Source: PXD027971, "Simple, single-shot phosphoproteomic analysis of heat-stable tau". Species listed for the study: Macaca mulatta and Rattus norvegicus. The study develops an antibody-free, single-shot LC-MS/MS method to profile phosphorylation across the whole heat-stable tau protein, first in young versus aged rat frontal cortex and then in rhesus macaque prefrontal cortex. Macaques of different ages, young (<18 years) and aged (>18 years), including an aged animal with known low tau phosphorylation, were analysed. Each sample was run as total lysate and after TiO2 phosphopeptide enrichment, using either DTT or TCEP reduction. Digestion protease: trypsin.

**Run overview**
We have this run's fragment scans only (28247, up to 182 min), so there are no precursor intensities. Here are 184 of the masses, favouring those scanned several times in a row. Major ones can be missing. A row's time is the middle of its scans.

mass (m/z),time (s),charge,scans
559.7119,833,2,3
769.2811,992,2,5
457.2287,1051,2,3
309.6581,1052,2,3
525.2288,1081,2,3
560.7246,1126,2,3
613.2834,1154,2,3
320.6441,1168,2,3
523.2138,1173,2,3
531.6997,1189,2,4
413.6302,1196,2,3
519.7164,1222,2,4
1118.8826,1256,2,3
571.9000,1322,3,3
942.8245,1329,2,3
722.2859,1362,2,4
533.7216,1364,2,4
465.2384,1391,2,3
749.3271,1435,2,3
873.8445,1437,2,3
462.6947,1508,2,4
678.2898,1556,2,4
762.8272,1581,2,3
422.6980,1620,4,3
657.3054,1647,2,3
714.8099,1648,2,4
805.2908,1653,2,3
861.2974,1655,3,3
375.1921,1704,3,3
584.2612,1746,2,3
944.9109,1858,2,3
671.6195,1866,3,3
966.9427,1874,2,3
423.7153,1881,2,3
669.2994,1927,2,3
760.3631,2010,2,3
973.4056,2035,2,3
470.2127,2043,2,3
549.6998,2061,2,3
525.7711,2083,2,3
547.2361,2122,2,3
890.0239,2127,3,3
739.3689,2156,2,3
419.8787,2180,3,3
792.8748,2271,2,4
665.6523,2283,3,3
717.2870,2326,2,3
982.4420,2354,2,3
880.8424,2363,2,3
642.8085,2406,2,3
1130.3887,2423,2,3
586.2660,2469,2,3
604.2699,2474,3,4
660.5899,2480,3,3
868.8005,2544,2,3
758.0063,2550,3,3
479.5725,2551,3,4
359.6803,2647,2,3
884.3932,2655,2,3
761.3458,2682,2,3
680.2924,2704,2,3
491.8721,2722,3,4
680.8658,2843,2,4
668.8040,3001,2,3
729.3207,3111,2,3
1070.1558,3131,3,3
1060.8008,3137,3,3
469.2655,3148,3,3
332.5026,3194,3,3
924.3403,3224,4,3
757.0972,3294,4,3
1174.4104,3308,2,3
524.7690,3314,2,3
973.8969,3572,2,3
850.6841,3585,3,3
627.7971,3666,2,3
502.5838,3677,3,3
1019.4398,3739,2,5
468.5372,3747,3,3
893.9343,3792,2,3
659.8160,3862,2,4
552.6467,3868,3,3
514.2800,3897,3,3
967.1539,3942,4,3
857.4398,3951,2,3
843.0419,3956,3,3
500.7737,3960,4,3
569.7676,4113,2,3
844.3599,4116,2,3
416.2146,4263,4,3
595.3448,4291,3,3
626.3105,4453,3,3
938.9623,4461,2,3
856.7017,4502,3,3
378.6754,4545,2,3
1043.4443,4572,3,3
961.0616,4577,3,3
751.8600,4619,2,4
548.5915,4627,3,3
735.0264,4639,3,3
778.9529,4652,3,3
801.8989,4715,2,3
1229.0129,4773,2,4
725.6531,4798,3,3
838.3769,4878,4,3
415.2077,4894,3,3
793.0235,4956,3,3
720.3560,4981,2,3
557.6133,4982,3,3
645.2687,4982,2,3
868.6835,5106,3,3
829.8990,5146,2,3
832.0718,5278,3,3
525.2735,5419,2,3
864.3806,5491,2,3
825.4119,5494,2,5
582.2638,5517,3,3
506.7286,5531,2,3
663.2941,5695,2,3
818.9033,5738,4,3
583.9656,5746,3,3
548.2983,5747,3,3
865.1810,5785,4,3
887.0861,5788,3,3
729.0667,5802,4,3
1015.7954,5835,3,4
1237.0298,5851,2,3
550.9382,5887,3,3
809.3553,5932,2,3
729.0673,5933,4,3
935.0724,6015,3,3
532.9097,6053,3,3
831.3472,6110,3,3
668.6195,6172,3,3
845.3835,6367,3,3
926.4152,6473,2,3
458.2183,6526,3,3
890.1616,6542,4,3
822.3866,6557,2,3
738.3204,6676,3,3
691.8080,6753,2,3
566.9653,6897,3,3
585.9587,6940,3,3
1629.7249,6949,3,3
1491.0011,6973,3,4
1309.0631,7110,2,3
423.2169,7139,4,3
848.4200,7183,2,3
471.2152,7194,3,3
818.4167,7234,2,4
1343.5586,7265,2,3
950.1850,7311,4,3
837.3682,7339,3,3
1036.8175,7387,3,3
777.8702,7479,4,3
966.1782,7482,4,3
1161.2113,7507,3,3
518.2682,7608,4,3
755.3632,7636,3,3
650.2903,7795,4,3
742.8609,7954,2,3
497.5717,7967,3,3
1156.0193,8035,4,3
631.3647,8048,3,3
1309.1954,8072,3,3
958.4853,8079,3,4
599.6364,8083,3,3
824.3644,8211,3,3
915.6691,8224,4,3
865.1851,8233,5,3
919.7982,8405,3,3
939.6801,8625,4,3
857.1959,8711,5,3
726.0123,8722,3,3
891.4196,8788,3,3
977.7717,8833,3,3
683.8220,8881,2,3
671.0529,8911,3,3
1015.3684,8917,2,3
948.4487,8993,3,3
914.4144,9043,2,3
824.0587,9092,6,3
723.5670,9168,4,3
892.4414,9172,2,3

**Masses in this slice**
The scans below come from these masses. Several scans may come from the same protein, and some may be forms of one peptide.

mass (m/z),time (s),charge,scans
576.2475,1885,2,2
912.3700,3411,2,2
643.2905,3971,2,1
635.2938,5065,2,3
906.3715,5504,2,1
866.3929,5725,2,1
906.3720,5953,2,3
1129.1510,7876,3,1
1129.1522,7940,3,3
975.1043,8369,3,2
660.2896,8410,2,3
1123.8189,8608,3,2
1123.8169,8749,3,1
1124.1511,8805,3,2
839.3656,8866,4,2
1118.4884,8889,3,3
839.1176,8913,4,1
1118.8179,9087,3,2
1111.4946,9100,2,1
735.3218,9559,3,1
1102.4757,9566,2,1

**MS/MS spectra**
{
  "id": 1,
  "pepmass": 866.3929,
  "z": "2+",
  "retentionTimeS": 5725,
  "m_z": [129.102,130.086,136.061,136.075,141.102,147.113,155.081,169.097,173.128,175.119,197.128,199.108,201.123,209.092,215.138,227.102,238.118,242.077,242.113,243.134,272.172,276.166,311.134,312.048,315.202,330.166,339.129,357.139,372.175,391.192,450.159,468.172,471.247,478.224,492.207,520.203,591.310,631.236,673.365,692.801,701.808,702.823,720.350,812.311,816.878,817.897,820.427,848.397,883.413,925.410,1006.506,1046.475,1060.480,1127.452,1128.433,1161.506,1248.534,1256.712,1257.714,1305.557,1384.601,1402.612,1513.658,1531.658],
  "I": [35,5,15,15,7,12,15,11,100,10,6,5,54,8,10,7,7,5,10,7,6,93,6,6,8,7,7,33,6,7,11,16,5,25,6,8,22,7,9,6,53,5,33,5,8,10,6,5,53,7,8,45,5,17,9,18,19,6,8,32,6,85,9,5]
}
Identified fragments:
  175.119 y1
  276.166 y2
  391.192 y3
  478.224 y4
  591.310 y5
  720.350 y6
  883.413 y7
  1046.475 y8
  1161.506 y9
  1248.534 y10
  1305.557 y11
  1402.612 y12
  701.808 y12 2+
  1531.658 y13
  201.123 b2
  330.166 b3
  1384.601 y12-H2O
  692.801 y12-H2O 2+
  173.128 a2
  155.081 internal PG
  199.108 internal EP-CO
  209.092 internal EP-H2O
  215.138 internal IE-CO
  227.102 internal EP
  242.113 internal PGS
  243.134 internal IE
  357.139 internal PGSD
  520.203 internal PGSDY
  136.075 imm Y
Best match: SIEPGSDYYELSDTR
Assignment confidence: high
Other contenders: none
Source protein: Microtubule-associated protein (EGK_04746, G7N8T0)

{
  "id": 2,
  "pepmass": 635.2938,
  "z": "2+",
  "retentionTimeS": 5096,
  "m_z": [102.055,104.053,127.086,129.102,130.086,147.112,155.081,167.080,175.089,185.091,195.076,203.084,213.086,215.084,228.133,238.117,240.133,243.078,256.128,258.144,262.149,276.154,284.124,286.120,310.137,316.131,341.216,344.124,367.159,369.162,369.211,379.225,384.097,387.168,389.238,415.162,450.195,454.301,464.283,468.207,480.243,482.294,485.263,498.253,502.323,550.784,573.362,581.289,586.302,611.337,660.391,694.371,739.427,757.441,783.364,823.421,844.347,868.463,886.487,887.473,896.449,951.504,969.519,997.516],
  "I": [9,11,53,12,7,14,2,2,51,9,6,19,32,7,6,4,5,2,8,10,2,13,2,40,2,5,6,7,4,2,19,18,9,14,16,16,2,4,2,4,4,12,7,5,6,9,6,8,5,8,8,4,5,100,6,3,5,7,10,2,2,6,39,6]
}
Identified fragments:
  147.112 y1
  276.154 y2
  389.238 y3
  502.323 y4
  573.362 y5
  660.391 y6
  757.441 y7
  379.225 y7 2+
  886.487 y8
  203.084 b2
  384.097 b3
  129.102 y1-H2O
  130.086 y1-NH3
  258.144 y2-H2O
  739.427 y7-H2O
  969.519 y9-H3PO4
  485.263 y9-H3PO4 2+
  550.784 y10-H3PO4 2+
  286.120 b3-H3PO4
  415.162 b4-H3PO4
  783.364 b8-H3PO4
  896.449 b9-H3PO4
  175.089 a2
  586.302 precursor-H3PO4 2+
  167.080 internal PS-H2O
  185.091 internal PS
  238.117 internal PSA-H2O
  256.128 internal PSA
  369.211 internal PSAL
  482.294 internal PSALI
  611.337 internal PSALIE
  102.055 imm E
  104.053 imm M
Best match: AMT(ph)EPSALIEK
Assignment confidence: high
Other contenders: none
Source protein: Microtubule-associated protein (EGK_04746, G7N8T0)

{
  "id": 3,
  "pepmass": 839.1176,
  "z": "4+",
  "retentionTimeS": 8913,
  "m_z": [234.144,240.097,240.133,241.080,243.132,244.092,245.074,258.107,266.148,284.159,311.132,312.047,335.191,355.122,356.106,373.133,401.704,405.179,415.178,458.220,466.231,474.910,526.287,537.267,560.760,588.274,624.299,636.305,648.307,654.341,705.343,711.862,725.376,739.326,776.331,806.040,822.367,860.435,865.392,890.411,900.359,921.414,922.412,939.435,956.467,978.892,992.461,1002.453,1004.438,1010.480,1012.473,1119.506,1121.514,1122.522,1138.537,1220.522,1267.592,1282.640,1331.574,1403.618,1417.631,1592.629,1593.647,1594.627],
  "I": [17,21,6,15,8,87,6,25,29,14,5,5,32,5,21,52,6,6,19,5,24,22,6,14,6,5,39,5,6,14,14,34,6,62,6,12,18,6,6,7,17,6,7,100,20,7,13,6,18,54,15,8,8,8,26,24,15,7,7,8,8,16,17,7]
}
Identified fragments:
  234.144 y2
  335.191 y3
  466.231 y4
  537.267 y5
  624.299 y6
  739.326 y7
  939.435 y9
  1010.480 y10
  1138.537 y11
  244.092 b2
  373.133 b3
  822.367 y8-H2O
  922.412 y9-NH3
  992.461 y10-H2O
  1121.514 y11-NH3
  560.760 y11-H2O 2+
  355.122 b3-H2O
  356.106 b3-NH3
  240.097 internal QE-H2O
  243.132 internal LE
  258.107 internal QE
  266.148 internal PVS-H2O
  284.159 internal PVS
  415.178 internal PTTD
  458.220 internal SLEQ
  526.287 internal PVSLE
  654.341 internal PVSLEQ
  1122.522 y11-NH3 iso1
Best match: DQEPTTDMSKQDS(ph)FPVSLEQAVTDSAMTSK
Assignment confidence: very low
Other contenders: DQEPTTDMS(ph)KQDSFPVSLEQAVTDSAMTSK - very low; DQEPTTDMSKQDSFPVS(ph)LEQAVTDSAMTSK - very low; DQEPTT(ph)DMSKQDSFPVSLEQAVTDSAMTSK - very low
Source protein: Microtubule-associated protein (EGK_04746, G7N8T0), if the peptide is right

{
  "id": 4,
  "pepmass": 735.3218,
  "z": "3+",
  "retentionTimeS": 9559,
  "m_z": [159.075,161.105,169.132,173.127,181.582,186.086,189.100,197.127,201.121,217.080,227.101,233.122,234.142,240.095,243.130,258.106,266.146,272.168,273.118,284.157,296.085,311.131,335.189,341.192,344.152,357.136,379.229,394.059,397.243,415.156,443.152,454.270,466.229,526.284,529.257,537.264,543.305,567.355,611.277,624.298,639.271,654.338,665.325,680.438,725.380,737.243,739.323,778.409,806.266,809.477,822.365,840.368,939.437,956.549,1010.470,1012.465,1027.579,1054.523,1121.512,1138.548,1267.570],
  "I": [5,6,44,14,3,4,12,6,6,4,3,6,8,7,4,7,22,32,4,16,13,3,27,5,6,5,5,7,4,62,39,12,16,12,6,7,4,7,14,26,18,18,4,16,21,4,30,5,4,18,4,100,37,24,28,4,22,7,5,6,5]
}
Identified fragments:
  234.142 y2
  335.189 y3
  466.229 y4
  537.264 y5
  624.298 y6
  739.323 y7
  840.368 y8
  939.437 y9
  1010.470 y10
  1267.570 y12
  394.059 b3
  737.243 b6
  822.365 y8-H2O
  1121.512 y11-NH3
  296.085 b3-H3PO4
  443.152 b4-H3PO4
  639.271 b6-H3PO4
  806.266 b7-H2O
  159.075 internal SA
  169.132 internal PV-CO
  173.127 internal SL-CO
  197.127 internal PV
  201.121 internal SL
  217.080 internal TD
  240.095 internal EQ-H2O
  243.130 internal LE
  258.106 internal EQ
  266.146 internal PVS-H2O
  284.157 internal PVS
  397.243 internal PVSL
  526.284 internal PVSLE
  654.338 internal PVSLEQ
Best match: (pyro)-QDS(ph)FPVSLEQAVTDSAMTSK
Assignment confidence: high
Other contenders: none
Source protein: Microtubule-associated protein (EGK_04746, G7N8T0)

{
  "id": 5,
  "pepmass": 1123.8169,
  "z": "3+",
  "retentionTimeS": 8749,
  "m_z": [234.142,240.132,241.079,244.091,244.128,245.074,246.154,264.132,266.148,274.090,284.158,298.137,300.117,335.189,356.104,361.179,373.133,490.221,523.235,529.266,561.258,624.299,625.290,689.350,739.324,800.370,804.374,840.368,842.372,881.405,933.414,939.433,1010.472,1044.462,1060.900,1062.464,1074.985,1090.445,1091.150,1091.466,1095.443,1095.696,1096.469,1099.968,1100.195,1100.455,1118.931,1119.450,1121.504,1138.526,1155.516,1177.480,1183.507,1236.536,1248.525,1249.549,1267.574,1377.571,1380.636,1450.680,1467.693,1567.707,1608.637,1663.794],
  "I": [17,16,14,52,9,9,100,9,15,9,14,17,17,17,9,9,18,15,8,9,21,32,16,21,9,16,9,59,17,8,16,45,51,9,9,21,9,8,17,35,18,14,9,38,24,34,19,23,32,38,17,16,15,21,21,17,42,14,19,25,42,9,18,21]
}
Identified fragments:
  234.142 y2
  335.189 y3
  624.299 y6
  739.324 y7
  840.368 y8
  939.433 y9
  1010.472 y10
  1138.526 y11
  1267.574 y12
  1380.636 y13
  1467.693 y14
  1663.794 y16
  244.091 b2
  373.133 b3
  1121.504 y11-NH3
  561.258 y11-NH3 2+
  1249.549 y12-H2O
  625.290 y12-H2O 2+
  1450.680 y14-NH3
  356.104 b3-NH3
  1608.637 b14-H3PO4
  1091.150 precursor-H3PO4 3+
  266.148 internal PVS-H2O
  284.158 internal PVS
Best match: DQEPTTDM(ox)SKQDS(ph)FPVSLEQAVTDSAMTSK
Assignment confidence: very low
Other contenders: DQEPTTDM(ox)S(ph)KQDSFPVSLEQAVTDSAMTSK - very low; DQEPT(ph)TDM(ox)SKQDSFPVSLEQAVTDSAMTSK - very low; DQEPTT(ph)DM(ox)SKQDSFPVSLEQAVTDSAMTSK - very low
Source protein: Microtubule-associated protein (EGK_04746, G7N8T0)

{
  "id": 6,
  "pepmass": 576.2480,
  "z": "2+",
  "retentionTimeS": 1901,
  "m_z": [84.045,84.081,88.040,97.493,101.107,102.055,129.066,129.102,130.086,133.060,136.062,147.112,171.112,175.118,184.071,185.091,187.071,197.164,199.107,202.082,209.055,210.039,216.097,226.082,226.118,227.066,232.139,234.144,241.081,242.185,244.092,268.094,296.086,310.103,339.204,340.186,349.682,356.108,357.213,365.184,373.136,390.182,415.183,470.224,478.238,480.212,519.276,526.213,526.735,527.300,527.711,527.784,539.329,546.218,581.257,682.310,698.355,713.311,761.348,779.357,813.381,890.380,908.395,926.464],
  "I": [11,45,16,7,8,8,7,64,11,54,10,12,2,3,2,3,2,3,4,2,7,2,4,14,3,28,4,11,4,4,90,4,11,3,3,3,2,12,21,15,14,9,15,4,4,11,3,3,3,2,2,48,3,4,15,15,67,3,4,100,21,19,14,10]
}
Identified fragments:
  147.112 y1
  234.144 y2
  365.184 y3
  480.212 y4
  581.257 y5
  682.310 y6
  779.357 y7
  390.182 y7 2+
  908.395 y8
  244.092 b2
  373.136 b3
  129.102 y1-H2O
  130.086 y1-NH3
  761.348 y7-H2O
  226.082 b2-H2O
  227.066 b2-NH3
  356.108 b3-NH3
  88.040 a1
  216.097 a2
  171.112 internal PT-CO
  199.107 internal PT
  415.183 internal PTTD
  546.218 internal PTTDM
  84.045 imm E-H2O
  84.081 imm K-NH3
  101.107 imm K
  102.055 imm E
Best match: DQEPTTDMSK
Assignment confidence: high
Other contenders: none
Source protein: Microtubule-associated protein (EGK_04746, G7N8T0)

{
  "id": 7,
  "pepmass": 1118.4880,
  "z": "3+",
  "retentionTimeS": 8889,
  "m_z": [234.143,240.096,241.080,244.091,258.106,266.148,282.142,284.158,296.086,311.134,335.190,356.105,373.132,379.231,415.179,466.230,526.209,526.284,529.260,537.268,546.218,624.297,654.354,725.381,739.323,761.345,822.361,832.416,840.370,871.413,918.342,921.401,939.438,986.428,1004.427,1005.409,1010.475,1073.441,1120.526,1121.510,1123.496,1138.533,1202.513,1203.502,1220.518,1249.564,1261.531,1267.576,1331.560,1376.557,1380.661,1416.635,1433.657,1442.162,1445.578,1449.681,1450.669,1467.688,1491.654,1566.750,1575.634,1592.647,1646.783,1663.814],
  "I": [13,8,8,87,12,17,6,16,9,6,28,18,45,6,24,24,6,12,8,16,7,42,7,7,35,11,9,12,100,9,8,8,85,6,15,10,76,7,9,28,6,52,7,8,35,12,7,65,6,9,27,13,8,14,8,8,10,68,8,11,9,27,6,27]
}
Relative to scan 4, this peptide measures about 1149.50 Da heavier. The peaks in common include that scan's y4, y5, y6, y7, y8, y9, y10 and y12.
Identified fragments:
  234.143 y2
  335.190 y3
  466.230 y4
  537.268 y5
  624.297 y6
  739.323 y7
  840.370 y8
  939.438 y9
  1010.475 y10
  1138.533 y11
  1267.576 y12
  1380.661 y13
  1467.688 y14
  1566.750 y15
  1663.814 y16
  244.091 b2
  373.132 b3
  918.342 b8
  1261.531 b11
  1376.557 b12
  822.361 y8-H2O
  1120.526 y11-H2O
  1121.510 y11-NH3
  1249.564 y12-H2O
  1449.681 y14-H2O
  1450.669 y14-NH3
  1646.783 y16-NH3
  1442.162 y27-H3PO4 2+
  356.105 b3-NH3
  1445.578 b13-H3PO4
  1592.647 b14-H3PO4
  1123.496 b20-H3PO4 2+
  240.096 internal QE-H2O
  258.106 internal QE
  266.148 internal PVS-H2O
  284.158 internal PVS
  415.179 internal PTTD
  526.284 internal PVSLE
  546.218 internal PTTDM
Best match: DQEPTTDMSKQDS(ph)FPVSLEQAVTDSAMTSK
Assignment confidence: fairly high
Other contenders: DQEPTTDMS(ph)KQDSFPVSLEQAVTDSAMTSK - very low
Source protein: Microtubule-associated protein (EGK_04746, G7N8T0)

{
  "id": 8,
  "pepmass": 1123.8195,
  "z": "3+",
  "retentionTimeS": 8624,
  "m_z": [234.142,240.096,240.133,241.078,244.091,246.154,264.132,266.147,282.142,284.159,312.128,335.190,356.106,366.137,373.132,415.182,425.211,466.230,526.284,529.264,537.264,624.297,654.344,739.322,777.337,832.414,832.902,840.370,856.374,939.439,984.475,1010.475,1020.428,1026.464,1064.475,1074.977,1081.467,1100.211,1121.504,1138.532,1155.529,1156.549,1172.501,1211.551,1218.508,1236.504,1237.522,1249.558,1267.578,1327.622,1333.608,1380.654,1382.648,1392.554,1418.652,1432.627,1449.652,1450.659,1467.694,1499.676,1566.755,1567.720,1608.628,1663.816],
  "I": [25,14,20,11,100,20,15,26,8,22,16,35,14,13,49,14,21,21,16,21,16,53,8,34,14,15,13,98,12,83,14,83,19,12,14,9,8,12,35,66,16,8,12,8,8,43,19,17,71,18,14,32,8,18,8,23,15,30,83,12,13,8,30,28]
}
Compared with scan 7, the neutral mass is about 15.99 Da heavier. The peaks in common include scan 7's y9, y10, y11, y12, y13, y14, y15 and y16. Moved by the same mass: that scan's b12 to 1392.554.
Identified fragments:
  234.142 y2
  335.190 y3
  466.230 y4
  537.264 y5
  624.297 y6
  739.322 y7
  840.370 y8
  939.439 y9
  1010.475 y10
  1138.532 y11
  1267.578 y12
  1380.654 y13
  1467.694 y14
  1566.755 y15
  1663.816 y16
  832.414 y16 2+
  244.091 b2
  373.132 b3
  1392.554 b12
  1121.504 y11-NH3
  1249.558 y12-H2O
  1450.659 y14-NH3
  356.106 b3-NH3
  1608.628 b14-H3PO4
  266.147 internal PVS-H2O
  284.159 internal PVS
  415.182 internal PTTD
  526.284 internal PVSLE
  654.344 internal PVSLEQ
Best match: DQEPTTDM(ox)SKQDS(ph)FPVSLEQAVTDSAMTSK
Assignment confidence: low
Other contenders: DQEPTTDM(ox)S(ph)KQDSFPVSLEQAVTDSAMTSK - very low; DQEPTT(ph)DM(ox)SKQDSFPVSLEQAVTDSAMTSK - very low; DQEPT(ph)TDM(ox)SKQDSFPVSLEQAVTDSAMTSK - very low
Source protein: Microtubule-associated protein (EGK_04746, G7N8T0)

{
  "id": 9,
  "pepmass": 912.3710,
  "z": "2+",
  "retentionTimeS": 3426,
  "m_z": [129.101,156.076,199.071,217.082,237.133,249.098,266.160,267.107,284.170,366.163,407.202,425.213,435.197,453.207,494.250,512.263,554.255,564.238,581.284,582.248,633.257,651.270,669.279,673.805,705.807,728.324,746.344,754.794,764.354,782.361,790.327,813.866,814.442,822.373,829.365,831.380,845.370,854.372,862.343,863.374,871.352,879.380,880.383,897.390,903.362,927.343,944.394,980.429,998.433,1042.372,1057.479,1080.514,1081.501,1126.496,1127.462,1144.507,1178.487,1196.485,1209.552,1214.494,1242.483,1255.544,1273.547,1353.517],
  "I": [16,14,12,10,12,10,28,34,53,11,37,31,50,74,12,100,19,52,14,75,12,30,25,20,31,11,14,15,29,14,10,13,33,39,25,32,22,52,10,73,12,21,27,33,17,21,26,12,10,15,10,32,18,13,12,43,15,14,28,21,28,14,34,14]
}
Identified fragments:
  284.170 y2
  512.263 y4
  927.343 y7
  1042.372 y8
  1242.483 y10
  754.794 y12 2+
  217.082 b2
  453.207 b4
  582.248 b5
  669.279 b6
  782.361 b7
  897.390 b8
  998.433 b9
  129.101 y1-H2O
  266.160 y2-H2O
  494.250 y4-H2O
  581.284 y5-H3PO4
  728.324 y6-H3PO4
  829.365 y7-H3PO4
  944.394 y8-H3PO4
  1057.479 y9-H3PO4
  1144.507 y10-H3PO4
  1178.487 y10-CH4SO
  1273.547 y11-H3PO4
  1353.517 y11-H2O
  705.807 y12-H3PO4 2+
  199.071 b2-H2O
  435.197 b4-H2O
  564.238 b5-H2O
  651.270 b6-H2O
  764.354 b7-H2O
  879.380 b8-H2O
  980.429 b9-H2O
  1127.462 b10-H2O
  1214.494 b11-H3PO4
  790.327 b14-H3PO4 2+
  425.213 a4
  554.255 a5
  863.374 precursor-H3PO4 2+
  903.362 precursor-H2O 2+
  237.133 internal VH
  249.098 internal HE-H2O
  267.107 internal HE
Best match: ESVHESIDTM(ox)S(ph)PMHK
Assignment confidence: high
Other contenders: none
Source protein: Microtubule-associated protein (EGK_04746, G7N8T0)

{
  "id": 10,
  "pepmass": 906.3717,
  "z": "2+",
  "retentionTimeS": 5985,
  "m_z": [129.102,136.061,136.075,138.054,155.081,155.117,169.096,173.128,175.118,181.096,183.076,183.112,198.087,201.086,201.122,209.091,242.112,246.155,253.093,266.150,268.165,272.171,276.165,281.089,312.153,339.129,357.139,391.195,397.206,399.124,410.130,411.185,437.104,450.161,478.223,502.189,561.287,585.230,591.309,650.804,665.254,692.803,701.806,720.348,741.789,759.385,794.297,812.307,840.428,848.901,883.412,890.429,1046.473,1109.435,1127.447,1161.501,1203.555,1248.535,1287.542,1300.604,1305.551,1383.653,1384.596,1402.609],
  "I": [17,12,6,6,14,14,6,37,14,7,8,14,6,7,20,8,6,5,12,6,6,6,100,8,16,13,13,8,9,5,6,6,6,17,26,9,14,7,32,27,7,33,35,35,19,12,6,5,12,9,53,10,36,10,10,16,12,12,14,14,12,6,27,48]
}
Against scan 1, this peptide measures about 79.96 Da heavier. Recurring here: that scan's y6, y7, y8, y9, y10, y11, y12 and y12 2+. Moved by the same mass: that scan's b2 to 281.089, b3 to 410.130.
Identified fragments:
  175.118 y1
  276.165 y2
  391.195 y3
  478.223 y4
  591.309 y5
  720.348 y6
  883.412 y7
  1046.473 y8
  1161.501 y9
  1248.535 y10
  1305.551 y11
  1402.609 y12
  701.806 y12 2+
  281.089 b2
  410.130 b3
  1287.542 y11-H2O
  1384.596 y12-H2O
  692.803 y12-H2O 2+
  183.112 b2-H3PO4
  312.153 b3-H3PO4
  253.093 a2
  155.081 internal PG
  173.128 internal LS-CO
  201.122 internal LS
  242.112 internal PGS
  357.139 internal PGSD
  397.206 internal IEPG
  136.075 imm Y
Best match: S(ph)IEPGSDYYELSDTR
Assignment confidence: high
Other contenders: none
Source protein: Microtubule-associated protein (EGK_04746, G7N8T0)

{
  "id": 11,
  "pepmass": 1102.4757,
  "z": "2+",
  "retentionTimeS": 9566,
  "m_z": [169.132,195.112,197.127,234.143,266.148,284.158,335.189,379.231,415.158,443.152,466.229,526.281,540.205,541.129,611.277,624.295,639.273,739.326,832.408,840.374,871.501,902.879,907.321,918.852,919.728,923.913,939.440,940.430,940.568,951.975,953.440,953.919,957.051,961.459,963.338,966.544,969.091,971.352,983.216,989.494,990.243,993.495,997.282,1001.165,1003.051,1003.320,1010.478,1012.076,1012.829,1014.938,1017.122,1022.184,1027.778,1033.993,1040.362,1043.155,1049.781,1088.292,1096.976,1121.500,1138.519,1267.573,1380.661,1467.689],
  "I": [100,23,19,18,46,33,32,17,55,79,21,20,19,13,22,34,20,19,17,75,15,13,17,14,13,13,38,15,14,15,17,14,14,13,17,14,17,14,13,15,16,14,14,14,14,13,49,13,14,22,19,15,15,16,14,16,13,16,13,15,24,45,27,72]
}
Same neutral mass as scan 4, in a different charge state and at about the same time. The peaks in common include scan 4's y3, y4, y6, y7, y8, y9, y10 and y12.
Identified fragments:
  234.143 y2
  335.189 y3
  466.229 y4
  624.295 y6
  739.326 y7
  840.374 y8
  939.440 y9
  1010.478 y10
  1138.519 y11
  1267.573 y12
  1380.661 y13
  1467.689 y14
  832.408 y16 2+
  541.129 b4
  1121.500 y11-NH3
  443.152 b4-H3PO4
  540.205 b5-H3PO4
  639.273 b6-H3PO4
  169.132 internal PV-CO
  197.127 internal PV
  266.148 internal PVS-H2O
  284.158 internal PVS
  526.281 internal PVSLE
Best match: (pyro)-QDS(ph)FPVSLEQAVTDSAMTSK
Assignment confidence: high
Other contenders: none
Source protein: Microtubule-associated protein (EGK_04746, G7N8T0)

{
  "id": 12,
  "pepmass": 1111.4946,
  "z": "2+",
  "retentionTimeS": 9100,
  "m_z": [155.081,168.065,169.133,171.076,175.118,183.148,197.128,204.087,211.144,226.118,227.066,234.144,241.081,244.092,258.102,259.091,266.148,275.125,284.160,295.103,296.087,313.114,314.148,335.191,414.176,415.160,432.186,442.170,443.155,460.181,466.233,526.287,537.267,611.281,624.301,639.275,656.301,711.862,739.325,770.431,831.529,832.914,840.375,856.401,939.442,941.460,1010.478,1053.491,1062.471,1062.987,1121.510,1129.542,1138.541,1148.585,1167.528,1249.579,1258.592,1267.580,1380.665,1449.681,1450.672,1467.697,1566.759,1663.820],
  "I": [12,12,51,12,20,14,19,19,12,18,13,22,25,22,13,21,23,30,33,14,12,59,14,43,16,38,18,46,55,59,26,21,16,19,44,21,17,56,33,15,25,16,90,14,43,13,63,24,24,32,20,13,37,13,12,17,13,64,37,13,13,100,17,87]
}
Identified fragments:
  234.144 y2
  335.191 y3
  466.233 y4
  537.267 y5
  624.301 y6
  739.325 y7
  840.375 y8
  939.442 y9
  1010.478 y10
  1138.541 y11
  1267.580 y12
  1380.665 y13
  1467.697 y14
  1566.759 y15
  1663.820 y16
  244.092 b2
  1121.510 y11-NH3
  1249.579 y12-H2O
  1449.681 y14-H2O
  1450.672 y14-NH3
  227.066 b2-NH3
  313.114 b3-H3PO4
  460.181 b4-H3PO4
  656.301 b6-H3PO4
  169.133 internal PV-CO
  197.128 internal PV
  266.148 internal PVS-H2O
  284.160 internal PVS
  526.287 internal PVSLE
Best match: QDS(ph)FPVSLEQAVTDSAMTSK isolated at M+1
Assignment confidence: high
Other contenders: none
Source protein: Microtubule-associated protein (EGK_04746, G7N8T0)

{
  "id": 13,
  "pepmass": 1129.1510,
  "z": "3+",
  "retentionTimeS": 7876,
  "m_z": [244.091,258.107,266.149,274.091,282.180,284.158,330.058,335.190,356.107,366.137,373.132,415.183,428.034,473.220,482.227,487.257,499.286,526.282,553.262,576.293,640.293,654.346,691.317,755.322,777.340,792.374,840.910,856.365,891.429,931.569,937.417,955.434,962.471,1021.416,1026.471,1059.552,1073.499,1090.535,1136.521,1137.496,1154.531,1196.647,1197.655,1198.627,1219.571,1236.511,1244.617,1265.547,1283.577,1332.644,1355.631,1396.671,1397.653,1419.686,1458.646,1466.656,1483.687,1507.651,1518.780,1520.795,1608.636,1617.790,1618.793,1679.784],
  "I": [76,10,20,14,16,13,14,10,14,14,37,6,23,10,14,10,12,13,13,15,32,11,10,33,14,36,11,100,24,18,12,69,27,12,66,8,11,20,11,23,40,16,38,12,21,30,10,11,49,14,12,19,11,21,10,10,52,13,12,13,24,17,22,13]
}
Identified fragments:
  335.190 y3
  482.227 y4
  553.262 y5
  640.293 y6
  755.322 y7
  856.365 y8
  955.434 y9
  1026.471 y10
  1154.531 y11
  1283.577 y12
  1396.671 y13
  1483.687 y14
  1679.784 y16
  244.091 b2
  373.132 b3
  1265.547 b22 2+
  576.293 y6-CH4SO
  691.317 y7-CH4SO
  792.374 y8-CH4SO
  937.417 y9-H2O
  962.471 y10-CH4SO
  1090.535 y11-CH4SO
  1136.521 y11-H2O
  1137.496 y11-NH3
  1219.571 y12-CH4SO
  1419.686 y14-CH4SO
  1466.656 y14-NH3
  356.107 b3-NH3
  1608.636 b14-H3PO4
  258.107 internal QE
  266.149 internal PVS-H2O
  284.158 internal PVS
  415.183 internal PTTD
  526.282 internal PVSLE
  654.346 internal PVSLEQ
Best match: DQEPTTDM(ox)SKQDS(ph)FPVSLEQAVTDSAM(ox)TSK
Assignment confidence: very low
Other contenders: DQEPTTDM(ox)S(ph)KQDSFPVSLEQAVTDSAM(ox)TSK - very low; DQEPTT(ph)DM(ox)SKQDSFPVSLEQAVTDSAM(ox)TSK - very low; DQEPT(ph)TDM(ox)SKQDSFPVSLEQAVTDSAM(ox)TSK - very low
Source protein: Microtubule-associated protein (EGK_04746, G7N8T0)

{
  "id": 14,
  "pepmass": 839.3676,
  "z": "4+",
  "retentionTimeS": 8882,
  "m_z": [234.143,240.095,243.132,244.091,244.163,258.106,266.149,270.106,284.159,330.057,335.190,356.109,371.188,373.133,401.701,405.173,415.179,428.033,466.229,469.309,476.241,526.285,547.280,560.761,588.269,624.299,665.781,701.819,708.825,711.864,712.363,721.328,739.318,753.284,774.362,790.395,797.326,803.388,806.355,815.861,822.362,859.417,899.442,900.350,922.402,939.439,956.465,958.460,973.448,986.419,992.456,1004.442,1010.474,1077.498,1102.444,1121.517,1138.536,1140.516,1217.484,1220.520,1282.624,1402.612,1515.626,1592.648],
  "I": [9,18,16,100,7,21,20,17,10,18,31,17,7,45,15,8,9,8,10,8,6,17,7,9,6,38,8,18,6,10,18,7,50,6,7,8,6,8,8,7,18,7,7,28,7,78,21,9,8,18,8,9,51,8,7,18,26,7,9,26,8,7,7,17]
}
Identified fragments:
  234.143 y2
  335.190 y3
  466.229 y4
  624.299 y6
  739.318 y7
  939.439 y9
  1010.474 y10
  1138.536 y11
  244.091 b2
  373.133 b3
  822.362 y8-H2O
  992.456 y10-H2O
  560.761 y11-H2O 2+
  356.109 b3-NH3
  1592.648 b14-H3PO4
  240.095 internal QE-H2O
  243.132 internal LE
  258.106 internal QE
  266.149 internal PVS-H2O
  284.159 internal PVS
  371.188 internal LEQ
  415.179 internal PTTD
  526.285 internal PVSLE
Best match: DQEPTTDMSKQDS(ph)FPVSLEQAVTDSAMTSK isolated at M+1
Assignment confidence: very low
Other contenders: DQEPTTDMS(ph)KQDSFPVSLEQAVTDSAMTSK isolated at M+1 - very low; DQEPTT(ph)DMSKQDSFPVSLEQAVTDSAMTSK isolated at M+1 - very low; DQEPTTDMSKQDSFPVS(ph)LEQAVTDSAMTSK isolated at M+1 - very low
Source protein: Microtubule-associated protein (EGK_04746, G7N8T0), if the peptide is right

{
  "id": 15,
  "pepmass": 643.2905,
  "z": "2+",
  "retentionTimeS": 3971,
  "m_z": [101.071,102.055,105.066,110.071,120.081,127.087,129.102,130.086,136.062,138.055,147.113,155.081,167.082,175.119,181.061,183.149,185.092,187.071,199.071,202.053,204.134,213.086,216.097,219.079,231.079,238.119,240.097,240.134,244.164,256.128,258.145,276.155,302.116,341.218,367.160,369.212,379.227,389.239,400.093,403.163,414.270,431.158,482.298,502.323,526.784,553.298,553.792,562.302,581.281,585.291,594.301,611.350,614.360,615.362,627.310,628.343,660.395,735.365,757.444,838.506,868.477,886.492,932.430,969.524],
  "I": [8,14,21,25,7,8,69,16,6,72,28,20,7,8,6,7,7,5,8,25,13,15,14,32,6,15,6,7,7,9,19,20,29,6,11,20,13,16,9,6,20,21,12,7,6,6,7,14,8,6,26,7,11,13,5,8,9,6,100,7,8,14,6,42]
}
Against scan 2, the neutral mass is about 15.99 Da heavier. Recurring here: scan 2's y1, y2, y3, y4, y6, y7, y7 2+ and y8. Shifted by that mass: that scan's b2 to 219.079, b3 to 400.093.
Identified fragments:
  147.113 y1
  276.155 y2
  389.239 y3
  502.323 y4
  660.395 y6
  757.444 y7
  379.227 y7 2+
  886.492 y8
  219.079 b2
  400.093 b3
  129.102 y1-H2O
  130.086 y1-NH3
  258.145 y2-H2O
  868.477 y8-H2O
  969.524 y9-H3PO4
  155.081 b2-CH4SO
  302.116 b3-H3PO4
  431.158 b4-H3PO4
  594.301 precursor-H3PO4 2+
  167.082 internal PS-H2O
  185.092 internal PS
  238.119 internal PSA-H2O
  256.128 internal PSA
  369.212 internal PSAL
  482.298 internal PSALI
  102.055 imm E
Best match: AM(ox)T(ph)EPSALIEK
Assignment confidence: high
Other contenders: none
Source protein: Microtubule-associated protein (EGK_04746, G7N8T0)

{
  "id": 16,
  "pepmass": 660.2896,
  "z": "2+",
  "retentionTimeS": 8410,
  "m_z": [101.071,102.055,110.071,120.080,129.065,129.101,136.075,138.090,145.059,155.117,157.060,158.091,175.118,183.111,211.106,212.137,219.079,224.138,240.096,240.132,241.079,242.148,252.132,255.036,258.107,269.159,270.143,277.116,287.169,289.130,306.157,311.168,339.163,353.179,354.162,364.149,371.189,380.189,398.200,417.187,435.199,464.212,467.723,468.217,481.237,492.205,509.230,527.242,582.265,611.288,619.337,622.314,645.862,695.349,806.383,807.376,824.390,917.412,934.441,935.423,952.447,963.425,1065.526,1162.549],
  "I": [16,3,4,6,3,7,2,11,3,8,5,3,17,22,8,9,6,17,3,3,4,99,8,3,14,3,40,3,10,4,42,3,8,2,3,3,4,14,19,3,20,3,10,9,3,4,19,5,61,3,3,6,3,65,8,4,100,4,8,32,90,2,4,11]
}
Identified fragments:
  175.118 y1
  306.157 y2
  435.199 y3
  582.265 y4
  695.349 y5
  824.390 y6
  952.447 y7
  1065.526 y8
  255.036 b2
  158.091 y1-NH3
  289.130 y2-NH3
  417.187 y3-H2O
  806.383 y6-H2O
  934.441 y7-H2O
  935.423 y7-NH3
  467.723 y7-H2O 2+
  468.217 y7-NH3 2+
  157.060 b2-H3PO4
  270.143 b3-H3PO4
  398.200 b4-H3PO4
  527.242 b5-H3PO4
  240.096 internal QE-H2O
  242.148 internal IQ
  258.107 internal QE
  277.116 internal FE
  353.179 internal IQE-H2O
  371.189 internal IQE
  101.071 imm Q
  102.055 imm E
  120.080 imm F
Best match: SS(ph)IQELFEMR
Assignment confidence: medium
Other contenders: S(ph)SIQELFEMR - very low
Source protein: Microtubule-associated protein (EGK_04746, G7N8T0)

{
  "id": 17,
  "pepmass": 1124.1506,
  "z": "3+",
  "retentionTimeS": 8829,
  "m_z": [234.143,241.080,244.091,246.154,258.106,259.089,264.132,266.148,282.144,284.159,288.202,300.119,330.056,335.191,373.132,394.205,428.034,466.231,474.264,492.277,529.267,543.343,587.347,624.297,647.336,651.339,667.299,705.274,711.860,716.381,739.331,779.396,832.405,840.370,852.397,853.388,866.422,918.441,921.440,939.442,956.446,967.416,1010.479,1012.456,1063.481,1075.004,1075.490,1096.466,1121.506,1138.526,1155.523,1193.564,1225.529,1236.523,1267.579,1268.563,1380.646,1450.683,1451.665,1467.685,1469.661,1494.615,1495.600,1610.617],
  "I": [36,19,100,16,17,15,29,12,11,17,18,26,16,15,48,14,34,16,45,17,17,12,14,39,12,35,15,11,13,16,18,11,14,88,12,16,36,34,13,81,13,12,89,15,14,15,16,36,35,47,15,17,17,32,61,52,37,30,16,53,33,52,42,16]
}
Identified fragments:
  234.143 y2
  335.191 y3
  466.231 y4
  624.297 y6
  739.331 y7
  840.370 y8
  939.442 y9
  1010.479 y10
  1138.526 y11
  1267.579 y12
  1380.646 y13
  1467.685 y14
  832.405 y16 2+
  244.091 b2
  373.132 b3
  921.440 y9-H2O
  1121.506 y11-NH3
  1450.683 y14-NH3
  258.106 internal QE
  266.148 internal PVS-H2O
  284.159 internal PVS
Best match: DQEPTTDM(ox)SKQDS(ph)FPVSLEQAVTDSAMTSK isolated at M+1
Assignment confidence: very low
Other contenders: DQEPTTDM(ox)S(ph)KQDSFPVSLEQAVTDSAMTSK isolated at M+1 - very low; DQEPT(ph)TDM(ox)SKQDSFPVSLEQAVTDSAMTSK isolated at M+1 - very low; DQEPTT(ph)DM(ox)SKQDSFPVSLEQAVTDSAMTSK isolated at M+1 - very low
Source protein: Microtubule-associated protein (EGK_04746, G7N8T0)

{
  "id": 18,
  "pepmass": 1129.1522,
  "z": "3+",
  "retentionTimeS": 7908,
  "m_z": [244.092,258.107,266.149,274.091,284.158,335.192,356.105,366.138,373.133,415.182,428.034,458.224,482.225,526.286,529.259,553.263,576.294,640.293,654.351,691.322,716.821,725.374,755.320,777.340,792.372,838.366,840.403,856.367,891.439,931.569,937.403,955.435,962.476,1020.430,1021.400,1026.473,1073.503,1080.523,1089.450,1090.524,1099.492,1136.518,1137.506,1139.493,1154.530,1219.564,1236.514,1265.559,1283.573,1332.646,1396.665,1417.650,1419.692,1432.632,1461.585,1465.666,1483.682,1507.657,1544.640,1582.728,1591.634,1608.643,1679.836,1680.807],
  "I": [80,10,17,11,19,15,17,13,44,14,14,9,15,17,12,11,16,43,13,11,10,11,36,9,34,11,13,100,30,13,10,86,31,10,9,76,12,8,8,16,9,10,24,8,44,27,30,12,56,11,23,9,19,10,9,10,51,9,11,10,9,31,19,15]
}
Identified fragments:
  335.192 y3
  482.225 y4
  553.263 y5
  640.293 y6
  755.320 y7
  856.367 y8
  955.435 y9
  1026.473 y10
  1154.530 y11
  1283.573 y12
  1396.665 y13
  1483.682 y14
  840.403 y16 2+
  244.092 b2
  373.133 b3
  576.294 y6-CH4SO
  691.322 y7-CH4SO
  792.372 y8-CH4SO
  891.439 y9-CH4SO
  962.476 y10-CH4SO
  1136.518 y11-H2O
  1137.506 y11-NH3
  1265.559 y12-H2O
  1419.692 y14-CH4SO
  1465.666 y14-H2O
  356.105 b3-NH3
  1461.585 b13-H3PO4
  1608.643 b14-H3PO4
  258.107 internal QE
  266.149 internal PVS-H2O
  284.158 internal PVS
  415.182 internal PTTD
  458.224 internal SLEQ
  526.286 internal PVSLE
Best match: DQEPTTDM(ox)S(ph)KQDSFPVSLEQAVTDSAM(ox)TSK
Assignment confidence: very low
Other contenders: DQEPTTDM(ox)SKQDS(ph)FPVSLEQAVTDSAM(ox)TSK - very low; DQEPTT(ph)DM(ox)SKQDSFPVSLEQAVTDSAM(ox)TSK - very low; DQEPT(ph)TDM(ox)SKQDSFPVSLEQAVTDSAM(ox)TSK - very low
Source protein: Microtubule-associated protein (EGK_04746, G7N8T0)

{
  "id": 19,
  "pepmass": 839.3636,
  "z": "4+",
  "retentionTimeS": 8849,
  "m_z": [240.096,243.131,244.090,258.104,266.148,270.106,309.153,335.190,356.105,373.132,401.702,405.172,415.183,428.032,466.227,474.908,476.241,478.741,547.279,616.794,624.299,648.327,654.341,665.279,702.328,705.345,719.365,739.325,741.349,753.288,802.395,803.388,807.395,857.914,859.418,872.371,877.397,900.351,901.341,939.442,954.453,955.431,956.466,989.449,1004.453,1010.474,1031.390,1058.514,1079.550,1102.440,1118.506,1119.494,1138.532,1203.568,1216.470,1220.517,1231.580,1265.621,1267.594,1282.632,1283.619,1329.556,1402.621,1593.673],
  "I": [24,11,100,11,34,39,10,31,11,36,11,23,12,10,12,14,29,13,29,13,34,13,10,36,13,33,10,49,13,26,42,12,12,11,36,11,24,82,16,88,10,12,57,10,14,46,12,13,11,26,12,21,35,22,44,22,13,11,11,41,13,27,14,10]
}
Identified fragments:
  335.190 y3
  466.227 y4
  624.299 y6
  739.325 y7
  939.442 y9
  1010.474 y10
  1138.532 y11
  1267.594 y12
  989.449 y18 2+
  244.090 b2
  373.132 b3
  356.105 b3-NH3
  654.341 internal PVSLEQ
Best match: DQEPTTDMSKQDS(ph)FPVSLEQAVTDSAMTSK isolated at M+1
Assignment confidence: very low
Other contenders: DQEPTTDMS(ph)KQDSFPVSLEQAVTDSAMTSK isolated at M+1 - very low; DQEPTTDMSKQDSFPVS(ph)LEQAVTDSAMTSK isolated at M+1 - very low; DQEPTT(ph)DMSKQDSFPVSLEQAVTDSAMTSK isolated at M+1 - very low
Source protein: Microtubule-associated protein (EGK_04746, G7N8T0), if the peptide is right

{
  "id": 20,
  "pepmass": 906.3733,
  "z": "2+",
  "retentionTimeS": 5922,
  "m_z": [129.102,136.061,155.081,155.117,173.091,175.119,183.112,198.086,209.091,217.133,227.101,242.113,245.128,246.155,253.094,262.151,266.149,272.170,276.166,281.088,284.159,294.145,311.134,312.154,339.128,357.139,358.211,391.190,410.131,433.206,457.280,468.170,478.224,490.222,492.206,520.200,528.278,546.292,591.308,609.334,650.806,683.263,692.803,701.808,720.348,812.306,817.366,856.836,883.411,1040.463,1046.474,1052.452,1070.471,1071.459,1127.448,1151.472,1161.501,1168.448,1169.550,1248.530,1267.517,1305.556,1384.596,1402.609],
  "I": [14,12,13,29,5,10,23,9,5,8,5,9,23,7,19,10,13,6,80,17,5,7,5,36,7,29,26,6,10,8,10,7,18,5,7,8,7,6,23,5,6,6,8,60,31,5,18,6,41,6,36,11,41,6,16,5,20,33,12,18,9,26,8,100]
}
Same precursor as scan 10. The peaks in common include scan 10's y6, y7, y8, y9, y10, y11, y12 and y12 2+.
Identified fragments:
  175.119 y1
  276.166 y2
  391.190 y3
  478.224 y4
  591.308 y5
  720.348 y6
  883.411 y7
  1046.474 y8
  1161.501 y9
  1248.530 y10
  1305.556 y11
  1402.609 y12
  701.808 y12 2+
  281.088 b2
  410.131 b3
  433.206 y7-H2O 2+
  1384.596 y12-H2O
  692.803 y12-H2O 2+
  183.112 b2-H3PO4
  312.154 b3-H3PO4
  253.094 a2
  155.081 internal PG
  209.091 internal EP-H2O
  227.101 internal EP
  242.113 internal PGS
  357.139 internal PGSD
  520.200 internal PGSDY
  683.263 internal PGSDYY
Best match: S(ph)IEPGSDYYELSDTR
Assignment confidence: high
Other contenders: none
Source protein: Microtubule-associated protein (EGK_04746, G7N8T0)

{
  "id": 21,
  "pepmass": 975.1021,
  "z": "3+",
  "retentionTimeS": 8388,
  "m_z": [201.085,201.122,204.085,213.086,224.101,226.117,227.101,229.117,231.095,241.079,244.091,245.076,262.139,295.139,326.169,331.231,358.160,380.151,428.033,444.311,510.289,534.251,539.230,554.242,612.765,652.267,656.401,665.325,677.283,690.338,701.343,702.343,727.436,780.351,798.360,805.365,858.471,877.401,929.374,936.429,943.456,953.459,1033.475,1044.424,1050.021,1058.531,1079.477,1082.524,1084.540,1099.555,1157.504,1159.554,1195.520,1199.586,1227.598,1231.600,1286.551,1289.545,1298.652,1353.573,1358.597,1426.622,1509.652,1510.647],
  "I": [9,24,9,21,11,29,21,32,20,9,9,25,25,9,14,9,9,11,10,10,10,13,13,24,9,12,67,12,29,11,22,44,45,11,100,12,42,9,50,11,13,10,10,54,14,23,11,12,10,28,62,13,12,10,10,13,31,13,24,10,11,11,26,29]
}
Identified fragments:
  262.139 y2
  554.242 y4
  798.360 y6
  1044.424 y8
  1157.504 y9
  1286.551 y10
  701.343 b6
  943.456 b8
  1099.555 b10
  1227.598 b12
  1298.652 b13
  780.351 y6-H2O
  1426.622 y12-H3PO4
  1082.524 b10-NH3
  358.160 internal ELD
  539.230 internal MPFY
Best match: VDDKDKIEGVGAATS(ph)AELDMPFYEDK
Assignment confidence: medium
Other contenders: VDDKDKIEGVGAAT(ph)SAELDMPFYEDK - very low
Source protein: Microtubule-associated protein (EGK_04746, G7N8T0)

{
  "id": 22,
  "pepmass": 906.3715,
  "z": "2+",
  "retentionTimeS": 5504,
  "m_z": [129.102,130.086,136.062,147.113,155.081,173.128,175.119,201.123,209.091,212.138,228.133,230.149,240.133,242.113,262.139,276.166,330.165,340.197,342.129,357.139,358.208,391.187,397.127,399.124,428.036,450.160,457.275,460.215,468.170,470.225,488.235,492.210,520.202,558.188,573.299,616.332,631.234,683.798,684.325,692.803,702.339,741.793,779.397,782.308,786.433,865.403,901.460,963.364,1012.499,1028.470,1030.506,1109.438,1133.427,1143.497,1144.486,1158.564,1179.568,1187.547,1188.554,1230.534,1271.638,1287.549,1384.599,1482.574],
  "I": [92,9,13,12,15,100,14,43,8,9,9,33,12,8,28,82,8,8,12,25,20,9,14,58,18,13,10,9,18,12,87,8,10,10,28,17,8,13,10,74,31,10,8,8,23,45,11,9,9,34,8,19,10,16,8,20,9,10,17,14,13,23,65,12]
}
Same precursor as scan 10, but 8 min earlier. A modification may sit on another residue here, which would move the fragments between the two sites. The peaks in common include scan 10's y1, y2 and y3.
Identified fragments:
  175.119 y1
  276.166 y2
  391.187 y3
  558.188 y4
  1482.574 y12
  741.793 y12 2+
  201.123 b2
  330.165 b3
  460.215 y4-H3PO4
  573.299 y5-H3PO4
  702.339 y6-H3PO4
  782.308 y6-H2O
  865.403 y7-H3PO4
  1028.470 y8-H3PO4
  1143.497 y9-H3PO4
  1230.534 y10-H3PO4
  1287.549 y11-H3PO4
  1384.599 y12-H3PO4
  692.803 y12-H3PO4 2+
  173.128 a2
  155.081 internal PG
  242.113 internal PGS
  357.139 internal PGSD
  520.202 internal PGSDY
Best match: SIEPGSDYYELS(ph)DTR
Assignment confidence: high
Other contenders: none
Source protein: Microtubule-associated protein (EGK_04746, G7N8T0)

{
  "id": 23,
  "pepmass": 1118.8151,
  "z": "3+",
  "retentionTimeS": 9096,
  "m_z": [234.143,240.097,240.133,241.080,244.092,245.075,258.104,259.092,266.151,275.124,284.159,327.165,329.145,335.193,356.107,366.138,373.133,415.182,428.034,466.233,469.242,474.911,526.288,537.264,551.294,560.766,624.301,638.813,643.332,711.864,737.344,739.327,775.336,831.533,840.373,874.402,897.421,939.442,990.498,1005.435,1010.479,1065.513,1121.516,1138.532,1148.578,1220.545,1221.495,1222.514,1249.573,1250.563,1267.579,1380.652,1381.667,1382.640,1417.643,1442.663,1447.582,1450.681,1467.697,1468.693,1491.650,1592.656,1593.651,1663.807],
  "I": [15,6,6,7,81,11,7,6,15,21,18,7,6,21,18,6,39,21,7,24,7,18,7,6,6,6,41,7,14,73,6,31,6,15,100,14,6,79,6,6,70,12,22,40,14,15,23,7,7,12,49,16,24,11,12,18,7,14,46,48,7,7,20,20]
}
Identified fragments:
  234.143 y2
  335.193 y3
  466.233 y4
  537.264 y5
  624.301 y6
  739.327 y7
  840.373 y8
  939.442 y9
  1010.479 y10
  1138.532 y11
  1267.579 y12
  1380.652 y13
  1467.697 y14
  1663.807 y16
  1491.650 y27 2+
  244.092 b2
  373.133 b3
  1121.516 y11-NH3
  560.766 y11-H2O 2+
  1249.573 y12-H2O
  1250.563 y12-NH3
  1450.681 y14-NH3
  897.421 y17-NH3 2+
  1442.663 y27-H3PO4 2+
  356.107 b3-NH3
  1593.651 b14-H3PO4
  245.075 internal Q(deam)D
  266.151 internal PVS-H2O
  284.159 internal PVS
  329.145 internal EQA
  526.288 internal PVSLE
  1381.667 y13 iso1
  1468.693 y14 iso1
Best match: DQEPTT(ph)DMSKQ(deam)DSFPVSLEQAVTDSAMTSK
Assignment confidence: very low
Other contenders: DQEPTTDMS(ph)KQDSFPVSLEQAVTDSAMTSK isolated at M+1 - very low; DQEPTTDMSKQDS(ph)FPVSLEQAVTDSAMTSK isolated at M+1 - very low; DQEPTT(ph)DMSKQDSFPVSLEQAVTDSAMTSK isolated at M+1 - very low
Source protein: Microtubule-associated protein (EGK_04746, G7N8T0), if the peptide is right

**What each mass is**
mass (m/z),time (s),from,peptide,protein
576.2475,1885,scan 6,DQEPTTDMSK,Microtubule-associated protein (G7N8T0)
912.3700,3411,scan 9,ESVHESIDTM(ox)S(ph)PMHK,Microtubule-associated protein (G7N8T0)
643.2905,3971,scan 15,AM(ox)T(ph)EPSALIEK,Microtubule-associated protein (G7N8T0)
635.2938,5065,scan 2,AMT(ph)EPSALIEK,Microtubule-associated protein (G7N8T0)
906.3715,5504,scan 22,SIEPGSDYYELS(ph)DTR,Microtubule-associated protein (G7N8T0)
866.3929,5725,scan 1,SIEPGSDYYELSDTR,Microtubule-associated protein (G7N8T0)
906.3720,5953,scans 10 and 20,S(ph)IEPGSDYYELSDTR,Microtubule-associated protein (G7N8T0)
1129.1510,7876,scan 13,DQEPTTDM(ox)SKQDS(ph)FPVSLEQAVTDSAM(ox)TSK (site uncertain),Microtubule-associated protein (G7N8T0)
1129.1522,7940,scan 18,DQEPTTDM(ox)S(ph)KQDSFPVSLEQAVTDSAM(ox)TSK (site uncertain),Microtubule-associated protein (G7N8T0)
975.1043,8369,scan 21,VDDKDKIEGVGAATS(ph)AELDMPFYEDK (site uncertain),Microtubule-associated protein (G7N8T0)
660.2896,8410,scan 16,SS(ph)IQELFEMR (site uncertain),Microtubule-associated protein (G7N8T0)
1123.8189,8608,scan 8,DQEPTTDM(ox)SKQDS(ph)FPVSLEQAVTDSAMTSK (site uncertain),Microtubule-associated protein (G7N8T0)
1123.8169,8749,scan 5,DQEPTTDM(ox)SKQDS(ph)FPVSLEQAVTDSAMTSK (site uncertain),Microtubule-associated protein (G7N8T0)
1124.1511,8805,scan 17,DQEPTTDM(ox)SKQDS(ph)FPVSLEQAVTDSAMTSK isolated at M+1 (site uncertain),Microtubule-associated protein (G7N8T0)
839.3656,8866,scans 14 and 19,DQEPTTDMSKQDS(ph)FPVSLEQAVTDSAMTSK isolated at M+1 (only a guess),"Microtubule-associated protein (G7N8T0), if the peptide is right"
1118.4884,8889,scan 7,DQEPTTDMSKQDS(ph)FPVSLEQAVTDSAMTSK (site uncertain),Microtubule-associated protein (G7N8T0)
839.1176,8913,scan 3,DQEPTTDMSKQDS(ph)FPVSLEQAVTDSAMTSK (only a guess),"Microtubule-associated protein (G7N8T0), if the peptide is right"
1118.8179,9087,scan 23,DQEPTT(ph)DMSKQ(deam)DSFPVSLEQAVTDSAMTSK (only a guess),"Microtubule-associated protein (G7N8T0), if the peptide is right"
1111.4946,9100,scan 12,QDS(ph)FPVSLEQAVTDSAMTSK isolated at M+1,Microtubule-associated protein (G7N8T0)
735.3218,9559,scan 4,(pyro)-QDS(ph)FPVSLEQAVTDSAMTSK,Microtubule-associated protein (G7N8T0)
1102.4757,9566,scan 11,(pyro)-QDS(ph)FPVSLEQAVTDSAMTSK,Microtubule-associated protein (G7N8T0)

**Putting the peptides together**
- Scans 1, 2, 4, 5, 6, 7, 8, 9, 10, 11, 12, 13, 15, 16, 17, 18, 20, 21 and 22: 8 peptides of Microtubule-associated protein (EGK_04746, G7N8T0). These scans cover residues 486-515, 520-566 and 585-614 of its 1827 residues. Scans 3, 14, 19 and 23 may belong here too.